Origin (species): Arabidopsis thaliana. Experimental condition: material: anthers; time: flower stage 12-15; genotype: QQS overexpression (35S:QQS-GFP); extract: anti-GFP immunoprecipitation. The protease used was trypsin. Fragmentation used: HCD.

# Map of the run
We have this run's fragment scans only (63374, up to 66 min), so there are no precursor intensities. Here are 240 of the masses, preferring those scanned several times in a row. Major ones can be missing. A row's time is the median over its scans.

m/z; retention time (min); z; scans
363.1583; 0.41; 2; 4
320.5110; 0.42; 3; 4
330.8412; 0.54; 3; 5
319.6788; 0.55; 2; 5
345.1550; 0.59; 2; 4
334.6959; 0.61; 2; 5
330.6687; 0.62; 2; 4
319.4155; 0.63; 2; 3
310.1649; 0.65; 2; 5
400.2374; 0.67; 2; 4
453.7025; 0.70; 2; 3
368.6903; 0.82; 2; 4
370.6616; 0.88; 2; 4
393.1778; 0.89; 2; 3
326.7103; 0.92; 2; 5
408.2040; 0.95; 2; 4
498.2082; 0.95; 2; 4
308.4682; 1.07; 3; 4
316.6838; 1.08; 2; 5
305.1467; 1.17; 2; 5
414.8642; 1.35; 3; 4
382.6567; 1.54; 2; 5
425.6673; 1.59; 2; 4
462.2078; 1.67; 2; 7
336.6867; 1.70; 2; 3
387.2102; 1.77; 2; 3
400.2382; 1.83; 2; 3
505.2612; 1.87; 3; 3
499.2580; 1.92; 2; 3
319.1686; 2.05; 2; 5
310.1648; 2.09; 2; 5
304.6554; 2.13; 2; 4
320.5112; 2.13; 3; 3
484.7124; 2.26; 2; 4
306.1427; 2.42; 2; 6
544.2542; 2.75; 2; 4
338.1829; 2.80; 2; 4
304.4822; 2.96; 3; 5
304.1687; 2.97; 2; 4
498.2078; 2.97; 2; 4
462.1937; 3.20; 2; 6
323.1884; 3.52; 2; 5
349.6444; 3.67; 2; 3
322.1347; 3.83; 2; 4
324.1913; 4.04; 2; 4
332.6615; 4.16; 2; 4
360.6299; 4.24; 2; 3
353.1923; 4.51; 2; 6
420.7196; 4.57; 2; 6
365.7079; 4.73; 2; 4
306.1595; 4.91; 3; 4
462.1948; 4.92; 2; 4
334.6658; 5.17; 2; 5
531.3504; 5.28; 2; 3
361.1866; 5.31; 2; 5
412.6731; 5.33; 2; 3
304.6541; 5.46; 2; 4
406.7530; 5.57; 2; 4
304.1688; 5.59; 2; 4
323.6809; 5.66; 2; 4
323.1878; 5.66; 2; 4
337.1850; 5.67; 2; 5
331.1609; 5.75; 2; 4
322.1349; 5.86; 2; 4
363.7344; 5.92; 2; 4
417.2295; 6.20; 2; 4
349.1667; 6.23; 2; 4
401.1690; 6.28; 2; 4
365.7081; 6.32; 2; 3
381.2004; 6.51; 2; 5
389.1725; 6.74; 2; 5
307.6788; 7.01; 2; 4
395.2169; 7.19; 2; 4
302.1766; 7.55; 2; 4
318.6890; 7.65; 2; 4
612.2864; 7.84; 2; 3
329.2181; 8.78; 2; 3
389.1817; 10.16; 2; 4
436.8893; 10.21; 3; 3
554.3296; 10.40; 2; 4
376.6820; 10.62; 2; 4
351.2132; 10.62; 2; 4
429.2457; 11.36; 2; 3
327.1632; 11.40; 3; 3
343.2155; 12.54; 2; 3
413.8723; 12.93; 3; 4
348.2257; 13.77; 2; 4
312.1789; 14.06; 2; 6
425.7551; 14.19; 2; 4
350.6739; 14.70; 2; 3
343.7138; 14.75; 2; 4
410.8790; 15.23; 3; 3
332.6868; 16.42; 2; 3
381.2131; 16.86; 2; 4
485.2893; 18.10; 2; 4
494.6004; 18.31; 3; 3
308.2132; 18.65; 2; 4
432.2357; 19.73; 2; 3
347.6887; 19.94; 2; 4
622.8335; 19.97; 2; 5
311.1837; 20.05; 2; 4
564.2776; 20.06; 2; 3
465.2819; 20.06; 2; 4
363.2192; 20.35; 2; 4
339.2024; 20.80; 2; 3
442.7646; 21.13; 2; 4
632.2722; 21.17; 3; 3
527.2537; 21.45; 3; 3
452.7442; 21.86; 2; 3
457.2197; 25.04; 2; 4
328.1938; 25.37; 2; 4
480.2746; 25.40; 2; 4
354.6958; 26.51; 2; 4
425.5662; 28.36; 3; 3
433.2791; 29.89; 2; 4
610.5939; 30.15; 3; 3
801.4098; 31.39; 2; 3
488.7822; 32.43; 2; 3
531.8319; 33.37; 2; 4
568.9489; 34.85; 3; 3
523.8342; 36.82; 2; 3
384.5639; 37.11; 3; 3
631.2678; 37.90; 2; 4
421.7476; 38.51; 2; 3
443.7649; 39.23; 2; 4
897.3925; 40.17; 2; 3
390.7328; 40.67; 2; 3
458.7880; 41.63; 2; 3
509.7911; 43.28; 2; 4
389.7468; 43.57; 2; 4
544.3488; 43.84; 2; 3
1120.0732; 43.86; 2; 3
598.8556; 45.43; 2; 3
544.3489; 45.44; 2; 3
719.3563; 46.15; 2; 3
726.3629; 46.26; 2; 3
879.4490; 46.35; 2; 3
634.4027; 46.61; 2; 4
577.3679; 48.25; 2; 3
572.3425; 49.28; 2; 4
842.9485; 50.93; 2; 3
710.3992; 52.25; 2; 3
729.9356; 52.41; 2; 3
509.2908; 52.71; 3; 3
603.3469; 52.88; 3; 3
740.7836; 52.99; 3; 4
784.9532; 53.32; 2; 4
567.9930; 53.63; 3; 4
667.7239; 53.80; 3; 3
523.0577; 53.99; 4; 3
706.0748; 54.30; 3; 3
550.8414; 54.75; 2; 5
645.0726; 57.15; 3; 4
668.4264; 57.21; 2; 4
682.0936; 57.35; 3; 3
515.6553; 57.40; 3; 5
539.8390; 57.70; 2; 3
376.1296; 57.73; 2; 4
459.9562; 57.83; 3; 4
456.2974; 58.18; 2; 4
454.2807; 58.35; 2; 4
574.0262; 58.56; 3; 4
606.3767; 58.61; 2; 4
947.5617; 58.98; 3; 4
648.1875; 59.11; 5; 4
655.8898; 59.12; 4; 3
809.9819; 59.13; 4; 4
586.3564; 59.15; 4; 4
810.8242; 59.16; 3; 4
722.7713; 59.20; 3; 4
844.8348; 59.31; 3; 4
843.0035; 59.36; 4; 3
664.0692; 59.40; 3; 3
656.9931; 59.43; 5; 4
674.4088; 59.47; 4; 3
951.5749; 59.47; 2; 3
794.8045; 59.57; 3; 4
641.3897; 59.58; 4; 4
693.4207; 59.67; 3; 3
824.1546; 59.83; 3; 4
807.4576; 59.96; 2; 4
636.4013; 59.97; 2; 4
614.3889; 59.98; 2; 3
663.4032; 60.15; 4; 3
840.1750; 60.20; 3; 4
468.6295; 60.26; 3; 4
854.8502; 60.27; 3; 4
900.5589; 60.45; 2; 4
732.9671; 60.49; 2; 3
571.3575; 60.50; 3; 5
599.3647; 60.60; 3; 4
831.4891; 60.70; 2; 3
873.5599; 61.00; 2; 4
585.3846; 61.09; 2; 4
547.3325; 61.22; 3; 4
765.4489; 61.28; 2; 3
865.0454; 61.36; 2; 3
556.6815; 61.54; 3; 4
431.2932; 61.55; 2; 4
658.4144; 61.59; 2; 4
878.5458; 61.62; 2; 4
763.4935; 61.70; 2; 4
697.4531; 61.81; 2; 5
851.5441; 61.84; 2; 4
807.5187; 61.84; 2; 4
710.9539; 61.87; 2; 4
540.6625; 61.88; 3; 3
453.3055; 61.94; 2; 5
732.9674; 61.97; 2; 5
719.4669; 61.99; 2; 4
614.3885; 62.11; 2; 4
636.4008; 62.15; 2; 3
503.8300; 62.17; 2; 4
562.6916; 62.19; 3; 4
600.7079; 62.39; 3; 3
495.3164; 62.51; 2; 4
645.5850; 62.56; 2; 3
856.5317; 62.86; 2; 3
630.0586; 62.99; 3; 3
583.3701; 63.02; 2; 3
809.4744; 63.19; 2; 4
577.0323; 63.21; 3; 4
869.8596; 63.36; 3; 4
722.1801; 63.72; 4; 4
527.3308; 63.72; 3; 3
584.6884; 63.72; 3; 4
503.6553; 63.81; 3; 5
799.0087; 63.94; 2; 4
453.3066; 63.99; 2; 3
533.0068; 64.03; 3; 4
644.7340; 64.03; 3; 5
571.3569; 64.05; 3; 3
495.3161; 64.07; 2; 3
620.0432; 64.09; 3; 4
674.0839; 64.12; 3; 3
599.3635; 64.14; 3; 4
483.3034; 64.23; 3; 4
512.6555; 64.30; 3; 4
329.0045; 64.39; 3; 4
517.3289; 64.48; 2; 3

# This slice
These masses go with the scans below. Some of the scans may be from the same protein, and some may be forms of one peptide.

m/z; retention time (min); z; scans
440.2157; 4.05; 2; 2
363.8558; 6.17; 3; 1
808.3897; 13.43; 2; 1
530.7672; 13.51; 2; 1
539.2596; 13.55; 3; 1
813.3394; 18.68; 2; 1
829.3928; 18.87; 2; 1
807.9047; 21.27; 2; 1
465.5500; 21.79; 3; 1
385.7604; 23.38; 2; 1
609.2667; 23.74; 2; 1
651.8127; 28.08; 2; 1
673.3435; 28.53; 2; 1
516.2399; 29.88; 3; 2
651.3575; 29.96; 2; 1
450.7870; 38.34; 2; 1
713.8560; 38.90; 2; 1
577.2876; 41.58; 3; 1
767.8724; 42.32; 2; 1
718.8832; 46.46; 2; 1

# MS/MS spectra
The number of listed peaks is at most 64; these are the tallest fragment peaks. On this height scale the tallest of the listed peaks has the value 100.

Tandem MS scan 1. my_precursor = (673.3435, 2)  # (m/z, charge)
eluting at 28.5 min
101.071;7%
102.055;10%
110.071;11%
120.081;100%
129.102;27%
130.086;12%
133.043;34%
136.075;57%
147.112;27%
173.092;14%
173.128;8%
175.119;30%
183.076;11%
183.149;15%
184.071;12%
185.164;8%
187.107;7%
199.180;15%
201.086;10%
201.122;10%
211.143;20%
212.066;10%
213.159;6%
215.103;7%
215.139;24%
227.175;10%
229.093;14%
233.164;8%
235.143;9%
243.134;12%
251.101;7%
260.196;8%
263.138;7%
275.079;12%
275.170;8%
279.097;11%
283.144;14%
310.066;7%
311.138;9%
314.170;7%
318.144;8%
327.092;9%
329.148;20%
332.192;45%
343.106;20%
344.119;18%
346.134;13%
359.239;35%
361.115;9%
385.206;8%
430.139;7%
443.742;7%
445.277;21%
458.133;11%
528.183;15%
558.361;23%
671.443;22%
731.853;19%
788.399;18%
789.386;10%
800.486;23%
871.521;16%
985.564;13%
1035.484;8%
Proposed peptide: EAC(cam)NAEILIGGAK
How sure: very strong, 99%
Source protein: 3'-5' exonuclease domain-containing protein / K homology domain-containing protein / KH domain-containing protein (C24_LOCUS8835, A0A5S9X1J1)
Matched peaks: 332.192: y(4)+ | 133.043: imm. C(cam) | 147.112: y(1)+ | 129.102: y(1)-H2O+ | 558.361: y(6)+ | 800.486: y(8)+ | 671.443: y(7)+ | 445.277: y(5)+ | 343.106: b(3)-H2O+ | 871.521: y(9)+ | 528.183: b(5)-H2O+ | 173.092: a(2)+ | 985.564: y(10)+ | 130.086: y(1)-NH3+ | 183.076: b(2)-H2O+ | 458.133: b(4)-NH3+ | 201.122: y(2)-NH3+ | 201.086: b(2)+ | 102.055: a(1)+ | 361.115: b(3)+ | 275.170: y(3)+ | 314.170: int(AEI)

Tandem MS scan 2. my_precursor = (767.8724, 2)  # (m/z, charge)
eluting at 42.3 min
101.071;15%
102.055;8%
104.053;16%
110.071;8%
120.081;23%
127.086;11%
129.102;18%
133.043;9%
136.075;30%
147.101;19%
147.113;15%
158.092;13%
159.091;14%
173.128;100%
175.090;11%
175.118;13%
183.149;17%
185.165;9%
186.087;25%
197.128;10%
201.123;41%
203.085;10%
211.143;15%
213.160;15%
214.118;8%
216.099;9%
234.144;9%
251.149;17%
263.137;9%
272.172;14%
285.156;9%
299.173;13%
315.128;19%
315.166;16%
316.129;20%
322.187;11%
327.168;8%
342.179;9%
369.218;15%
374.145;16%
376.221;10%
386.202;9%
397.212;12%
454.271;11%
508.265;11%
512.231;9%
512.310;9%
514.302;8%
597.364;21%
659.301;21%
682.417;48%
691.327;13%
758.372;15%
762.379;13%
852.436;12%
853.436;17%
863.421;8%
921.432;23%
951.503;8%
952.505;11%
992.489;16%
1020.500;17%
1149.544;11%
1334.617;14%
Proposed peptide: TVNAEVYVFDYSK
How sure: very strong, 99%
Source protein: Histone-binding protein MSI1 (MSI1, O22467)
Matched peaks: 173.128: a(2)+ | 201.123: b(2)+ | 136.075: imm. Y | 120.081: imm. F | 921.432: y(7)+ | 659.301: y(5)+ | 315.128: int(NAE) | 129.102: y(1)-H2O+ | 1020.500: y(8)+ | 315.166: b(3)+ | 147.113: y(1)+ | 758.372: y(6)+ | 1334.617: y(11)+ | 1149.544: y(9)+ | 512.231: y(4)+ | 234.144: y(2)+ | 386.202: b(4)+ | 285.156: int(VNA) | 102.055: imm. E

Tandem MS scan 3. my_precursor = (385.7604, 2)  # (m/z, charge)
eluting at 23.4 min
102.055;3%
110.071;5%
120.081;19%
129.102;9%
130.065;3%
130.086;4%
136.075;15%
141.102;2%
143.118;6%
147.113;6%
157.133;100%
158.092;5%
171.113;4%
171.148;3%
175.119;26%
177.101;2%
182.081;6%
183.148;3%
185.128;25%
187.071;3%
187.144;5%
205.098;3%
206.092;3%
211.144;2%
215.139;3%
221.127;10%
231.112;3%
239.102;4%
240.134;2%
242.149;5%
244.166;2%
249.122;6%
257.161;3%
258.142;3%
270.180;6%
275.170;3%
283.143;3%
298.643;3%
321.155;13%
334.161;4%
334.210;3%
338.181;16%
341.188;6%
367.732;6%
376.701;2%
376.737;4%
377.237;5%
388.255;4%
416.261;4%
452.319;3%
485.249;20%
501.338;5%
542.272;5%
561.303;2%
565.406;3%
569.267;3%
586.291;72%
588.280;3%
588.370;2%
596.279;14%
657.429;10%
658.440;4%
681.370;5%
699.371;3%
Proposed peptide: LGVLLQK
How sure: strong, 90%
Source protein: Protease Do-like 2, chloroplastic (DEGP2, O82261)
Matched peaks: 657.429: y(6)+ | 129.102: y(1)-H2O+ | 147.113: y(1)+ | 270.180: b(3)+ | 143.118: a(2)+ | 501.338: y(4)+ | 171.113: b(2)+ | 388.255: y(3)+ | 130.086: y(1)-NH3+ | 258.142: y(2)-NH3+ | 275.170: y(2)+ | 257.161: y(2)-H2O+

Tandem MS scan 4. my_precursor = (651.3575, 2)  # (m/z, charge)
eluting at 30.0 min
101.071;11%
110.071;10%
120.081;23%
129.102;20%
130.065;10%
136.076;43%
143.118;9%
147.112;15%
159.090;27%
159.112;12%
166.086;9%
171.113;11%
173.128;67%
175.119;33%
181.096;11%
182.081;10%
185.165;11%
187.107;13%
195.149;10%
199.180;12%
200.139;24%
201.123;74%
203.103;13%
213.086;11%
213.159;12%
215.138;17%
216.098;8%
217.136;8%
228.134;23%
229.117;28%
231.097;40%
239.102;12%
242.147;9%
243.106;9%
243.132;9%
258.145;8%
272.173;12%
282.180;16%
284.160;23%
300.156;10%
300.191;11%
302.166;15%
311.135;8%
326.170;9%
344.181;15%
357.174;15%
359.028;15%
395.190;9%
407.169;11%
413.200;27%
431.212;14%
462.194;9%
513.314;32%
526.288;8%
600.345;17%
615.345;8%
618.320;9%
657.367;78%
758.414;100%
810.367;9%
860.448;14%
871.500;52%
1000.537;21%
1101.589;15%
Proposed peptide: SLTELTGSPQLR
How sure: very strong, 99%
Source protein: Probable alkaline/neutral invertase B (INVB, Q9SW48)
Matched peaks: 758.414: y(7)+ | 657.367: y(6)+ | 201.123: b(2)+ | 173.128: a(2)+ | 871.500: y(8)+ | 231.097: int(TE) | 175.119: y(1)+ | 513.314: y(4)+ | 413.200: b(4)-H2O+ | 284.160: b(3)-H2O+ | 1000.537: y(9)+ | 600.345: y(5)+ | 215.138: int(LT) | 344.181: int(LTE) | 1101.589: y(10)+ | 431.212: b(4)+ | 203.103: int(TE-CO) | 213.086: int(TE-H2O) | 101.071: imm. Q | 326.170: int(LTE-H2O) | 242.147: int(QL) | 243.132: int(EL) | 526.288: b(5)-H2O+

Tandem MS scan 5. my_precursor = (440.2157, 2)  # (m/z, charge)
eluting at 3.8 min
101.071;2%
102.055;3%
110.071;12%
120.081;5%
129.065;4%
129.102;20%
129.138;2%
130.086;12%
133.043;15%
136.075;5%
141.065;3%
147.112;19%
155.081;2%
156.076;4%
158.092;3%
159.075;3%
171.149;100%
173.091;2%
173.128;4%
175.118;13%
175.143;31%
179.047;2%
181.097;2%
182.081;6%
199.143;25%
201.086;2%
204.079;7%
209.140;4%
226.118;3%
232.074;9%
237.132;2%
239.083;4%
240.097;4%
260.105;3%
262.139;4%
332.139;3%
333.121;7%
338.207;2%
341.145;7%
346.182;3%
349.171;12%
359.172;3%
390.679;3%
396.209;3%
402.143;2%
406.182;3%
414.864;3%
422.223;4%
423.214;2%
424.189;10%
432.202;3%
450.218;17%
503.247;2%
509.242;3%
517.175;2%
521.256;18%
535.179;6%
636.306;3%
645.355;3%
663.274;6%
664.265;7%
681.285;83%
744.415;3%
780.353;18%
Proposed peptide: VVC(cam)ATSDK
How sure: very strong, 99%
Source protein: Small ribosomal subunit protein uS17c (RPS17, P16180)
Matched peaks: 171.149: a(2)+ | 681.285: y(6)+ | 199.143: b(2)+ | 129.102: y(1)-H2O+ | 147.112: y(1)+ | 521.256: y(5)+ | 780.353: y(7)+ | 450.218: y(4)+ | 133.043: imm. C(cam) | 349.171: y(3)+ | 130.086: y(1)-NH3+ | 232.074: int(C(cam)A) | 341.145: y(6)++ | 333.121: int(C(cam)AT) | 664.265: y(6)-NH3+ | 204.079: int(C(cam)A-CO) | 663.274: y(6)-H2O+ | 262.139: y(2)+ | 359.172: b(3)+ | 260.105: int(VC(cam)) | 390.679: y(7)++ | 503.247: y(5)-H2O+ | 173.091: int(AT) | 155.081: int(AT-H2O)

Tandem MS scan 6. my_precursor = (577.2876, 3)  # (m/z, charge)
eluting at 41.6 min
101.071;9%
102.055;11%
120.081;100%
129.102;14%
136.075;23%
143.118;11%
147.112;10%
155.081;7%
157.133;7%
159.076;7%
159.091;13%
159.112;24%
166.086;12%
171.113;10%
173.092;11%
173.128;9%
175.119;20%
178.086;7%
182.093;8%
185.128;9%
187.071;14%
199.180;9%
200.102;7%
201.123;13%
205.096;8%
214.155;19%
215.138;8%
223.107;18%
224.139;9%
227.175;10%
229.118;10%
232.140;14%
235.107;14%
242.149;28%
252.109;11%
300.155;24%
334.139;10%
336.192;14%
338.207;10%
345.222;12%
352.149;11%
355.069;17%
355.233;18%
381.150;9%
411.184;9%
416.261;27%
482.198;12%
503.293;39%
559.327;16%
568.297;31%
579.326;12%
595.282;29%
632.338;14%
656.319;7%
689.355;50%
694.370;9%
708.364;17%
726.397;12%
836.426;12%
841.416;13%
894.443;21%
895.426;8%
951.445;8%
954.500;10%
Proposed peptide: NHETLIADFGESAIGR
How sure: very strong, 99%
Source protein: Probable alkaline/neutral invertase B (INVB, Q9SW48)
Matched peaks: 120.081: imm. F | 689.355: y(7)+ | 503.293: y(5)+ | 568.297: y(11)++ | 595.282: b(5)+ | 242.149: int(AIG) | 416.261: y(4)+ | 300.155: int(IAD) | 175.119: y(1)+ | 708.364: b(6)+ | 632.338: y(6)+ | 232.140: y(2)+ | 187.071: int(AD) | 345.222: y(3)+ | 836.426: y(8)+ | 482.198: b(4)+ | 252.109: b(2)+ | 143.118: int(IG-CO) | 102.055: imm. E | 334.139: int(ADF) | 227.175: int(LI) | 171.113: int(IG) | 185.128: int(IA) | 381.150: b(3)+ | 199.180: int(LI-CO) | 215.138: int(TL) | 951.445: y(9)+ | 205.096: int(FG) | 159.076: int(SA) | 157.133: int(IA-CO)

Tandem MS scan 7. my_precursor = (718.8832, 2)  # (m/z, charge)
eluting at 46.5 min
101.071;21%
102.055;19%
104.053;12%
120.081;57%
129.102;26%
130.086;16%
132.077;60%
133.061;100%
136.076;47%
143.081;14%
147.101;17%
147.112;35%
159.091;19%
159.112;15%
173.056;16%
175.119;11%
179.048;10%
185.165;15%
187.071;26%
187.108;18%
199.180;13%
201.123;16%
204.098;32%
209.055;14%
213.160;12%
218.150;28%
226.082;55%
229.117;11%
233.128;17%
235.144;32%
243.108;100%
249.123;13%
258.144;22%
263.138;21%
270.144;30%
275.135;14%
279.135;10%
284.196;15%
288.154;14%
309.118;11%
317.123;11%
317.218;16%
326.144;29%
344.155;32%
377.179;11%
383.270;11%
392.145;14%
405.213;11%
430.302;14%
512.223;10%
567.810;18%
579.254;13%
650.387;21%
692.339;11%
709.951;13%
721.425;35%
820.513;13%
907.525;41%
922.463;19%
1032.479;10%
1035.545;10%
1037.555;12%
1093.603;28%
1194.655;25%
Proposed peptide: NQTWSVAGYLVAK
How sure: very strong, 99%
Source protein: Probable alkaline/neutral invertase B (INVB, Q9SW48)
Matched peaks: 243.108: b(2)+ | 226.082: b(2)-NH3+ | 136.076: imm. Y | 907.525: y(9)+ | 147.112: y(1)+ | 721.425: y(7)+ | 344.155: b(3)+ | 326.144: b(3)-H2O+ | 218.150: y(2)+ | 1093.603: y(10)+ | 129.102: y(1)-H2O+ | 1194.655: y(11)+ | 258.144: int(SVA) | 101.071: imm. Q | 650.387: y(6)+ | 159.091: imm. W | 317.218: y(3)+ | 201.123: y(2)-NH3+ | 130.086: y(1)-NH3+ | 284.196: int(LVA) | 430.302: y(4)+ | 405.213: int(AGYL) | 512.223: b(4)-H2O+

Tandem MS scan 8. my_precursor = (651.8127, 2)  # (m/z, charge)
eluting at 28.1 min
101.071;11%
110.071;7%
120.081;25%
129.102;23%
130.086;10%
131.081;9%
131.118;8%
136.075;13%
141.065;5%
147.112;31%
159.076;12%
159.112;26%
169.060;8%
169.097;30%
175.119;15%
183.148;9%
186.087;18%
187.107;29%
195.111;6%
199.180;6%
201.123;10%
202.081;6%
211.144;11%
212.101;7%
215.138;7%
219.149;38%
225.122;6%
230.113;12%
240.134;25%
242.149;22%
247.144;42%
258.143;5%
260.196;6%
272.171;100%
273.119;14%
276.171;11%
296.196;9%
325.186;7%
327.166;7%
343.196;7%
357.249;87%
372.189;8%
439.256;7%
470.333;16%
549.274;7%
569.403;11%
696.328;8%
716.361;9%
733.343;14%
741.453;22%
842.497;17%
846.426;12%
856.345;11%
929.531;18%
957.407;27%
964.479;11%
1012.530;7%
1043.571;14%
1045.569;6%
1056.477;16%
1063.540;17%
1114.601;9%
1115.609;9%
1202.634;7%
Proposed peptide: VFVTC(cam)TTGFDR
How sure: very strong, 99%
Source protein: Phosphoglucan phosphatase LSF1, chloroplastic (LSF1, F4J117)
Matched peaks: 247.144: b(2)+ | 219.149: a(2)+ | 957.407: y(8)+ | 120.081: imm. F | 1056.477: y(9)+ | 175.119: y(1)+ | 273.119: y(2)-NH3+ | 696.328: y(6)+

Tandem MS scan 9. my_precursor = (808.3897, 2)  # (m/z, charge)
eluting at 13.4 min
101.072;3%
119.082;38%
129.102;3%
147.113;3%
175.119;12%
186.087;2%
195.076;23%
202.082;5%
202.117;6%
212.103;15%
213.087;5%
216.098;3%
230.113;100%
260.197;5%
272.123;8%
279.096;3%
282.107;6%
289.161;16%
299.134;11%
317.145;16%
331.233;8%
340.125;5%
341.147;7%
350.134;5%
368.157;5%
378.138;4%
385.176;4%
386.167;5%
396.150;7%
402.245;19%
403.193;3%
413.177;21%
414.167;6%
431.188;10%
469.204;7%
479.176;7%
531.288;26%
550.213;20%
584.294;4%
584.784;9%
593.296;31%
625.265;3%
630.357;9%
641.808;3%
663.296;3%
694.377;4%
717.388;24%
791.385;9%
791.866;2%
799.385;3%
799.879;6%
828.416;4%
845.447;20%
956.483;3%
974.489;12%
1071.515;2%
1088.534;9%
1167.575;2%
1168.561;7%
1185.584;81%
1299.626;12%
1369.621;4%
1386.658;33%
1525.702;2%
Proposed peptide: TQSNPNEQSVELNR
How sure: very strong, 99%
Source protein: Photosystem II reaction center protein L (psbL, P60129)
Matched peaks: 230.113: b(2)+ | 1185.584: y(10)+ | 1386.658: y(12)+ | 593.296: y(10)++ | 531.288: y(4)+ | 717.388: y(6)+ | 413.177: b(4)-H2O+ | 845.447: y(7)+ | 402.245: y(3)+ | 317.145: b(3)+ | 289.161: y(2)+ | 212.103: b(2)-H2O+ | 974.489: y(8)+ | 1299.626: y(11)+ | 175.119: y(1)+ | 299.134: b(3)-H2O+ | 431.188: b(4)+ | 1088.534: y(9)+ | 630.357: y(5)+ | 584.784: y(10)-NH3++ | 341.147: int(PNE) | 1168.561: y(10)-NH3+ | 469.204: int(PNEQ) | 799.879: parent-NH3++ | 202.117: a(2)+ | 213.087: b(2)-NH3+ | 202.082: int(SN) | 584.294: y(10)-H2O++ | 828.416: y(7)-NH3+ | 1369.621: y(12)-NH3+ | 799.385: parent-H2O++ | 216.098: int(QS) | 956.483: y(8)-H2O+ | 101.072: imm. Q | 641.808: y(11)-NH3++ | 403.193: a(4)+ | 1167.575: y(10)-H2O+

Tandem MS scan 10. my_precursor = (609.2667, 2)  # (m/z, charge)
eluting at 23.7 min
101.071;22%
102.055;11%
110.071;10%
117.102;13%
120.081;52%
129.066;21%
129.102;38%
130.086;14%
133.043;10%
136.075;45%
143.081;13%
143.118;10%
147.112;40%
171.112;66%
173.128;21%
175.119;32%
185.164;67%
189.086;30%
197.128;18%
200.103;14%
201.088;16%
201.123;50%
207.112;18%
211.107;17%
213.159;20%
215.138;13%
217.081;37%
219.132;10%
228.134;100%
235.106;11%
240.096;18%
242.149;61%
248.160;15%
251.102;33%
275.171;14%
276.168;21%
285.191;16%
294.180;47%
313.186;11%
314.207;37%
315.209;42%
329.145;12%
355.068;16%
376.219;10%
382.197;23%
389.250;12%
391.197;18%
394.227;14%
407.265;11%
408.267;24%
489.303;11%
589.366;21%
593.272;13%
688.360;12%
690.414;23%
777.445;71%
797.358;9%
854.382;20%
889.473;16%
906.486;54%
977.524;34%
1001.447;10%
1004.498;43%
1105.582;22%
Proposed peptide: SEFGGFGC(cam)ATGK
How sure: strong, 90%
Source protein: Histone-binding protein MSI1 (MSI1, O22467)
Matched peaks: 120.081: imm. F | 147.112: y(1)+ | 129.102: y(1)-H2O+ | 217.081: b(2)+ | 189.086: a(2)+ | 854.382: y(9)+ | 130.086: y(1)-NH3+ | 593.272: y(6)+ | 102.055: imm. E | 1001.447: y(10)+ | 376.219: y(4)+ | 133.043: imm. C(cam) | 797.358: y(8)+

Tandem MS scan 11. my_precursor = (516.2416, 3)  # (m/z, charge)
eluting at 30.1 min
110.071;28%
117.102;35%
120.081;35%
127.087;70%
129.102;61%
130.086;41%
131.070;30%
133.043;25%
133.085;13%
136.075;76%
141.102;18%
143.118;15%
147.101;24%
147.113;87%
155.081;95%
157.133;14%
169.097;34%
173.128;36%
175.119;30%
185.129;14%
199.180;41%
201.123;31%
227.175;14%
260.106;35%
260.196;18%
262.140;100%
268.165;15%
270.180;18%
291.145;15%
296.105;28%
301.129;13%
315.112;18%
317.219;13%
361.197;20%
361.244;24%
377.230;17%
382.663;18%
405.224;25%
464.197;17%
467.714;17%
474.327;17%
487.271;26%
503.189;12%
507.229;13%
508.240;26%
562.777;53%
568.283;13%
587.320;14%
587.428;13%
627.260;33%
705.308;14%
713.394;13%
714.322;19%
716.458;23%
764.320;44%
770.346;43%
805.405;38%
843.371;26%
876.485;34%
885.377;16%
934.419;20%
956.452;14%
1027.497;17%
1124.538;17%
Proposed peptide: VC(cam)YPAIESHEWR
How sure: very strong, 99%
Source protein: Probable alkaline/neutral invertase B (INVB, Q9SW48)
Matched peaks: 136.075: imm. Y | 562.777: y(9)++ | 260.106: b(2)+ | 175.119: y(1)+ | 110.071: imm. H | 843.371: y(6)+ | 133.043: imm. C(cam) | 361.197: y(2)+ | 714.322: y(5)+ | 1027.497: y(8)+ | 1124.538: y(9)+ | 956.452: y(7)+
Further peaks fit a co-eluting peptide: GPC(cam)EIITLK, 2+, precursor 515.78. Ions: 147.113: y(1)+ | 155.081: b(2)+ | 260.196: y(2)+ | 315.112: b(3)+ | 361.244: y(3)+ | 474.327: y(4)+ | 716.458: y(6)+ | 876.485: y(7)+

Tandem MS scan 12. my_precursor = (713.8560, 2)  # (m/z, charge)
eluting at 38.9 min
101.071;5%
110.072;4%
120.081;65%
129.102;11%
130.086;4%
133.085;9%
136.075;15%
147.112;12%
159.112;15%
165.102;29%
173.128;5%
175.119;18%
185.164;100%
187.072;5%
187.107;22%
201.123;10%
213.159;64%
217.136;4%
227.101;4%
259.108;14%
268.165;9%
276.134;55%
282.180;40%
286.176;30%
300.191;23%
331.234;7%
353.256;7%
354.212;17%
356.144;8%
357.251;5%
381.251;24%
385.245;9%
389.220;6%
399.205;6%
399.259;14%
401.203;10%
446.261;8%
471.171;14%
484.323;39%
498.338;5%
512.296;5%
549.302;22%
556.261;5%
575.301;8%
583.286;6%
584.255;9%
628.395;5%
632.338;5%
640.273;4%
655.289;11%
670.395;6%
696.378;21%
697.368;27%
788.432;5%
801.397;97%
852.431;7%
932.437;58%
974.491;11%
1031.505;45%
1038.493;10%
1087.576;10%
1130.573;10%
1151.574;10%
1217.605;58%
Proposed peptide: FQLGEGVM(ox)PASFK
How sure: strong, 90%
Source protein: Probable alkaline/neutral invertase B (INVB, Q9SW48)
Matched peaks: 120.081: imm. F | 276.134: b(2)+ | 549.302: y(5)+ | 259.108: b(2)-NH3+ | 147.112: y(1)+ | 974.491: y(10)-CH4SO+ | 129.102: y(1)-H2O+ | 1038.493: y(10)+ | 1151.574: y(11)+ | 1087.576: y(11)-CH4SO+ | 852.431: y(8)+ | 389.220: b(3)+ | 101.071: imm. Q | 788.432: y(8)-CH4SO+ | 632.338: y(6)-CH4SO+ | 130.086: y(1)-NH3+

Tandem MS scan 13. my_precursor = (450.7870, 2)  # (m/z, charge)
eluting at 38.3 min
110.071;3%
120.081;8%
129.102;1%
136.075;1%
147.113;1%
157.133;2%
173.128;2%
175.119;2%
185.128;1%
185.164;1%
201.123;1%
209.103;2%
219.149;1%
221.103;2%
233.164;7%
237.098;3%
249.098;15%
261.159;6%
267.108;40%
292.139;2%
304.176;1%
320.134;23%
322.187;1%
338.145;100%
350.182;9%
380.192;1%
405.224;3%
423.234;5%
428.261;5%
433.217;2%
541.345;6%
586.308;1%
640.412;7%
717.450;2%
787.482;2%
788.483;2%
Proposed peptide: IFVIGPVR
How sure: strong, 90%
Source protein: 3'-5' exonuclease domain-containing protein / K homology domain-containing protein / KH domain-containing protein (C24_LOCUS8835, A0A5S9X1J1)
Matched peaks: 120.081: imm. F | 640.412: y(6)+ | 233.164: a(2)+ | 261.159: b(2)+ | 541.345: y(5)+ | 428.261: y(4)+ | 788.483: y(7)+ isotope | 787.482: y(7)+ | 175.119: y(1)+

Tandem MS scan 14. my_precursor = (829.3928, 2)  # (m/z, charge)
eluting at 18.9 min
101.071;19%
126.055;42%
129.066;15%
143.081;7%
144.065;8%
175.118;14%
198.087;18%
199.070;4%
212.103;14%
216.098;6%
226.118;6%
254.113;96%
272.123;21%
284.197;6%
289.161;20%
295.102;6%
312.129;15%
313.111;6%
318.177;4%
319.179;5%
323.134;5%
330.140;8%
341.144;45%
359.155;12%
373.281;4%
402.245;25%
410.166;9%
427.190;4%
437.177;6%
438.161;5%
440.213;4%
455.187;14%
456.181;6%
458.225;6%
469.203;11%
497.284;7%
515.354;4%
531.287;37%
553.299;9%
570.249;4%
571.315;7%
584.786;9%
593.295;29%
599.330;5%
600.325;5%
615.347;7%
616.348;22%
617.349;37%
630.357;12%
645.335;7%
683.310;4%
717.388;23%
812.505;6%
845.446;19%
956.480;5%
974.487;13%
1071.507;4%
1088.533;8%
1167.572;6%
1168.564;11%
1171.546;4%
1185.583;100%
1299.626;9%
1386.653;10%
Compared with scan 9, this peptide measures about 42.01 Da heavier. Recurring here: that scan's y(6)+, y(7)+, y(8)+, y(9)+, y(10)+, y(10)++, y(11)+ and y(12)+. Moved by the same mass: scan 9's b(2)+ to 272.123, b(3)+ to 359.155.
Proposed peptide: (ac)-TQSNPNEQSVELNR
How sure: very strong, 99%
Source protein: Photosystem II reaction center protein L (psbL, P60129)
Matched peaks: 1185.583: y(10)+ | 254.113: b(2)-H2O+ | 341.144: b(3)-H2O+ | 531.287: y(4)+ | 593.295: y(10)++ | 402.245: y(3)+ | 717.388: y(6)+ | 272.123: b(2)+ | 289.161: y(2)+ | 845.446: y(7)+ | 101.071: imm. Q | 198.087: int(QS-H2O) | 312.129: int(QSN-H2O) | 455.187: b(4)-H2O+ | 212.103: int(NP) | 175.118: y(1)+ | 974.487: y(8)+ | 359.155: b(3)+ | 630.357: y(5)+ | 469.203: int(PNEQ) | 1168.564: y(10)-NH3+ | 1386.653: y(12)+ | 1299.626: y(11)+ | 584.786: y(10)-NH3++ | 1088.533: y(9)+ | 330.140: int(QSN) | 144.065: b(1)+ | 216.098: int(QS) | 1167.572: y(10)-H2O+ | 956.480: y(8)-H2O+ | 570.249: b(5)+ | 1071.507: y(9)-NH3+ | 427.190: int(QSNP)

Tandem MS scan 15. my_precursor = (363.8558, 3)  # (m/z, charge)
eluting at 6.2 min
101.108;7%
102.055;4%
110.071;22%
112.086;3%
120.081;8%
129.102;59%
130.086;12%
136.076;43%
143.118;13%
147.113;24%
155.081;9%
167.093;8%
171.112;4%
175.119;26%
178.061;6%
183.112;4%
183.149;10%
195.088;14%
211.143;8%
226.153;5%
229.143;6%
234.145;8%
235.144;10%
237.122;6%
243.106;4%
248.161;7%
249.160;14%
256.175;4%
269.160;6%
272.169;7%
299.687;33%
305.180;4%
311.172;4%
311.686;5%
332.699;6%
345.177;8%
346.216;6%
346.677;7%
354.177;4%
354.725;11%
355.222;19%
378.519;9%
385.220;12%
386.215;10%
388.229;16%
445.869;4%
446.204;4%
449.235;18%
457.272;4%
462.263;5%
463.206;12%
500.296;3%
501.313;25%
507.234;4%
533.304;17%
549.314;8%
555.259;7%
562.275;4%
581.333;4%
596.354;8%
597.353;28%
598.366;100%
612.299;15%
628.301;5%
Proposed peptide: RVEPTSDASK
How sure: strong, 90%
Source protein: Protease Do-like 2, chloroplastic (DEGP2, O82261)
Matched peaks: 129.102: y(1)-H2O+ | 147.113: y(1)+ | 385.220: b(3)+ | 130.086: y(1)-NH3+ | 120.081: b(2)-NH3++ | 234.145: y(2)+ | 101.108: imm. K | 102.055: imm. E | 256.175: b(2)+ | 305.180: y(3)+ | 507.234: y(5)+ | 112.086: imm. R-NH3

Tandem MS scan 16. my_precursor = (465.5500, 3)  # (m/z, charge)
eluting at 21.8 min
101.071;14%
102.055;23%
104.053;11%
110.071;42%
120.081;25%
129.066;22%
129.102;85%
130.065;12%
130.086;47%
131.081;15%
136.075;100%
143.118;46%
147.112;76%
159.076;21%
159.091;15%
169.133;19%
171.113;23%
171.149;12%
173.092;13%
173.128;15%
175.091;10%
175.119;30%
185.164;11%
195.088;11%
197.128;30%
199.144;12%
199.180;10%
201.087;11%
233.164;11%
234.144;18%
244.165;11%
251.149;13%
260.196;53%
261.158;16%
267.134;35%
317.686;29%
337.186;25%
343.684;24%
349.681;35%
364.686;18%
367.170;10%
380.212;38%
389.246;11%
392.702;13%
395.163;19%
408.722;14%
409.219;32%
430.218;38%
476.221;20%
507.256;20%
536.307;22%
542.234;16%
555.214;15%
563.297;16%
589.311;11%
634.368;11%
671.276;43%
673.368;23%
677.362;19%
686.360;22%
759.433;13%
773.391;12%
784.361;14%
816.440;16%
Proposed peptide: GHSSEGYGLSWSK
How sure: very strong, 99%
Source protein: Histone-binding protein MSI1 (MSI1, O22467)
Matched peaks: 136.075: imm. Y | 129.102: y(1)-H2O+ | 147.112: y(1)+ | 130.086: y(1)-NH3+ | 110.071: imm. H | 102.055: imm. E | 507.256: y(4)+ | 677.362: y(6)+ | 234.144: y(2)+ | 159.091: imm. W | 555.214: b(6)+ | 195.088: b(2)+

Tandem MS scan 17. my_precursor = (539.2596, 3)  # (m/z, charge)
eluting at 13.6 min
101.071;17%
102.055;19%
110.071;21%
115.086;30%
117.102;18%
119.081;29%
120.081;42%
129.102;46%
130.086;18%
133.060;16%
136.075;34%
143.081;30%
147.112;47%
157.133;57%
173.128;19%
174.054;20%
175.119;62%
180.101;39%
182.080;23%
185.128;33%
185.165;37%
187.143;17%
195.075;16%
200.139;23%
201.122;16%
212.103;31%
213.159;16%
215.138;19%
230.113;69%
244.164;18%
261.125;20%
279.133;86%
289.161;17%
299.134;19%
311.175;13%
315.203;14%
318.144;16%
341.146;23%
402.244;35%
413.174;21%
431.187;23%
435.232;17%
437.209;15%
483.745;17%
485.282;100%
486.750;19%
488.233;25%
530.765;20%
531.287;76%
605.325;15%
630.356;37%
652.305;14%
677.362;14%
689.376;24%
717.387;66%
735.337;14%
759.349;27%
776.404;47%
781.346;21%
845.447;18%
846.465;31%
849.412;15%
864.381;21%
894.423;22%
Same neutral mass as scan 9, at another charge and at about the same time. Shared peaks include that scan's b(4)+, y(1)+, y(2)+, y(3)+, y(4)+, y(5)+, y(6)+ and y(7)+.
Proposed peptide: TQSNPNEQSVELNR
How sure: very strong, 99%
Source protein: Photosystem II reaction center protein L (psbL, P60129)
Matched peaks: 531.287: y(4)+ | 230.113: b(2)+ | 717.387: y(6)+ | 175.119: y(1)+ | 630.356: y(5)+ | 402.244: y(3)+ | 212.103: b(2)-H2O+ | 341.146: int(PNE) | 431.187: b(4)+ | 413.174: b(4)-H2O+ | 299.134: b(3)-H2O+ | 102.055: imm. E | 845.447: y(7)+ | 101.071: imm. Q | 289.161: y(2)+

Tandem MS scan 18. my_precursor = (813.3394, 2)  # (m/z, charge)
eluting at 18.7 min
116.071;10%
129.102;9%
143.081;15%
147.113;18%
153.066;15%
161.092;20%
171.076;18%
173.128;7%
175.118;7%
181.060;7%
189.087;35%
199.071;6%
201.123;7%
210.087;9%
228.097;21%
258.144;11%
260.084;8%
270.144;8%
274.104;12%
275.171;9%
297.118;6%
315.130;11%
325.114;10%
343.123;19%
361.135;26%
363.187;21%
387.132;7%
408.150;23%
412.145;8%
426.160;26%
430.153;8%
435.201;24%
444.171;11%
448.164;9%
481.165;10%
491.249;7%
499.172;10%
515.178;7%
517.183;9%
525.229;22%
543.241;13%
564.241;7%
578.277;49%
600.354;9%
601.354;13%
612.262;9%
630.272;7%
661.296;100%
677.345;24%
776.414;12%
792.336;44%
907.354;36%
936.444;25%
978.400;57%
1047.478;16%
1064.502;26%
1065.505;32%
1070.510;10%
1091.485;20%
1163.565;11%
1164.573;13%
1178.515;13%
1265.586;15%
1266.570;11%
Proposed peptide: STGDSSLADMPEC(cam)QK
How sure: very strong, 99%
Source protein: Probable alkaline/neutral invertase B (INVB, Q9SW48)
Matched peaks: 661.296: y(5)+ | 978.400: y(8)+ | 792.336: y(6)+ | 907.354: y(7)+ | 189.087: b(2)+ | 361.135: b(4)+ | 435.201: y(3)+ | 228.097: b(3)-H2O+ | 161.092: a(2)+ | 1091.485: y(9)+ | 343.123: b(4)-H2O+ | 171.076: b(2)-H2O+ | 147.113: y(1)+ | 1178.515: y(10)+ | 274.104: int(TGD) | 258.144: y(2)-NH3+ | 448.164: b(5)+ | 517.183: b(6)-H2O+ | 275.171: y(2)+ | 129.102: y(1)-H2O+ | 430.153: b(5)-H2O+ | 387.132: int(PEC(cam)) | 173.128: int(SL-CO) | 564.241: y(4)+ | 201.123: int(SL) | 630.272: b(7)-H2O+

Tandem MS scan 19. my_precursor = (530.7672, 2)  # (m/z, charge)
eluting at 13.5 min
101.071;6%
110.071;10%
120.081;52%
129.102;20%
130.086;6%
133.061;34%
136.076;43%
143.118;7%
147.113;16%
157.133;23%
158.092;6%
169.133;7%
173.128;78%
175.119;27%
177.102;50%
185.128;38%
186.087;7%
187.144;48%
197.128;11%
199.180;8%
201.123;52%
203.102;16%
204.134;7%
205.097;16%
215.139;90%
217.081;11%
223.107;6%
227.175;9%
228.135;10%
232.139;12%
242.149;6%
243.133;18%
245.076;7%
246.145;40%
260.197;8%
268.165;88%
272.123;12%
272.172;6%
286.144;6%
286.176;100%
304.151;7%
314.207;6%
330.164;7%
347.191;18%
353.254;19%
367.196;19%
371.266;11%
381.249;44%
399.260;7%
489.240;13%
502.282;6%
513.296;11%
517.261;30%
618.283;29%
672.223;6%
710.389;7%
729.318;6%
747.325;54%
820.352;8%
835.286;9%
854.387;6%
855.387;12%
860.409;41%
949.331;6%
Proposed peptide: SLIEEQEGR
How sure: very strong, 99%
Source protein: 3'-5' exonuclease domain-containing protein / K homology domain-containing protein / KH domain-containing protein (C24_LOCUS8835, A0A5S9X1J1)
Matched peaks: 173.128: a(2)+ | 747.325: y(6)+ | 201.123: b(2)+ | 860.409: y(7)+ | 618.283: y(5)+ | 175.119: y(1)+ | 489.240: y(4)+ | 232.139: y(2)+ | 729.318: y(6)-H2O+ | 314.207: b(3)+ | 101.071: imm. Q | 158.092: y(1)-NH3+

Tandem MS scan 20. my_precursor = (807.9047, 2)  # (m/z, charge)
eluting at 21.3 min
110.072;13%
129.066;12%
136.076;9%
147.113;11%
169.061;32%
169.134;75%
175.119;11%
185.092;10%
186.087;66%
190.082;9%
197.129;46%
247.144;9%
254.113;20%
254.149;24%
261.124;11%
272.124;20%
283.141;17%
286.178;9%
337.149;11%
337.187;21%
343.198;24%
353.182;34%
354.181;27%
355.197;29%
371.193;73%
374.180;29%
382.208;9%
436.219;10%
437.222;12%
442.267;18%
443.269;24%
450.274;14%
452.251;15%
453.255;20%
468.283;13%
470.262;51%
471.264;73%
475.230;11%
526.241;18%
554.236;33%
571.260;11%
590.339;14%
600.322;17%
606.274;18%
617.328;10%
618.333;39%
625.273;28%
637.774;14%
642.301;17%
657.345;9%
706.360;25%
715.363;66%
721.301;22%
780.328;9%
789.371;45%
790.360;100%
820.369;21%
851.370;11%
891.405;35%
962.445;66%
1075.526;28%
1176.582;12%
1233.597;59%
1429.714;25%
Proposed peptide: GQPVGTIAAVDNSEEK
How sure: very strong, 99%
Source protein: Probable alkaline/neutral invertase B (INVB, Q9SW48)
Matched peaks: 186.087: b(2)+ | 715.363: y(14)++ | 962.445: y(9)+ | 1233.597: y(12)+ | 891.405: y(8)+ | 169.061: b(2)-NH3+ | 355.197: int(PVGT) | 1075.526: y(10)+ | 1429.714: y(14)+ | 706.360: y(14)-H2O++ | 343.198: int(GTIA) | 254.149: int(PVG) | 721.301: y(6)+ | 820.369: y(7)+ | 606.274: y(5)+ | 283.141: b(3)+ | 468.283: int(PVGTI) | 1176.582: y(11)+ | 147.113: y(1)+ | 382.208: b(4)+ | 286.178: int(TIA)

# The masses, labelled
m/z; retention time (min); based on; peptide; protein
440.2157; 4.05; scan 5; VVC(cam)ATSDK; RPS17
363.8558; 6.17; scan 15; RVEPTSDASK; DEGP2
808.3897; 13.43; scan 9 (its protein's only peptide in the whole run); TQSNPNEQSVELNR; psbL (rests on one peptide)
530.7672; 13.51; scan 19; SLIEEQEGR; 3'-5' exonuclease domain-containing protein / K homology domain-containing protein / KH domain-containing protein (A0A5S9X1J1)
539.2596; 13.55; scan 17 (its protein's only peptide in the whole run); TQSNPNEQSVELNR; psbL (rests on one peptide)
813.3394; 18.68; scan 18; STGDSSLADMPEC(cam)QK; INVB
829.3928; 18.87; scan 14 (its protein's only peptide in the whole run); (ac)-TQSNPNEQSVELNR; psbL (rests on one peptide)
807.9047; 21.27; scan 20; GQPVGTIAAVDNSEEK; INVB
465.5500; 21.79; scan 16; GHSSEGYGLSWSK; MSI1
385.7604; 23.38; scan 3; LGVLLQK; DEGP2
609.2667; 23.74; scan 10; SEFGGFGC(cam)ATGK; MSI1
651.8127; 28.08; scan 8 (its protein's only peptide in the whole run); VFVTC(cam)TTGFDR; LSF1 (rests on one peptide)
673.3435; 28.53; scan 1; EAC(cam)NAEILIGGAK; 3'-5' exonuclease domain-containing protein / K homology domain-containing protein / KH domain-containing protein (A0A5S9X1J1)
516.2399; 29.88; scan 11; VC(cam)YPAIESHEWR; INVB
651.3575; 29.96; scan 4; SLTELTGSPQLR; INVB
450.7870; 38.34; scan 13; IFVIGPVR; 3'-5' exonuclease domain-containing protein / K homology domain-containing protein / KH domain-containing protein (A0A5S9X1J1)
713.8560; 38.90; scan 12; FQLGEGVM(ox)PASFK; INVB
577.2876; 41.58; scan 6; NHETLIADFGESAIGR; INVB
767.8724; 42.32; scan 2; TVNAEVYVFDYSK; MSI1
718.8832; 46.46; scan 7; NQTWSVAGYLVAK; INVB

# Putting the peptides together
- Scans 1, 13 and 19: 3 peptides of 3'-5' exonuclease domain-containing protein / K homology domain-containing protein / KH domain-containing protein (C24_LOCUS8835, A0A5S9X1J1). These scans cover residues 142-150, 300-312 and 318-325 of its 341 residues.
- Scans 2, 10 and 16: 3 peptides of Histone-binding protein MSI1 (MSI1, O22467). These scans cover residues 104-115, 145-157 and 176-188 of its 424 residues.
- Scans 3 and 15: 2 peptides of Protease Do-like 2, chloroplastic (DEGP2, O82261). These scans cover residues 323-329 and 351-360 of its 607 residues.
- Scans 4, 6, 7, 11, 12, 18 and 20: 7 peptides of Probable alkaline/neutral invertase B (INVB, Q9SW48). These scans cover residues 55-66, 123-138, 185-197, 205-220, 240-254, 441-452 and 527-539 of its 571 residues.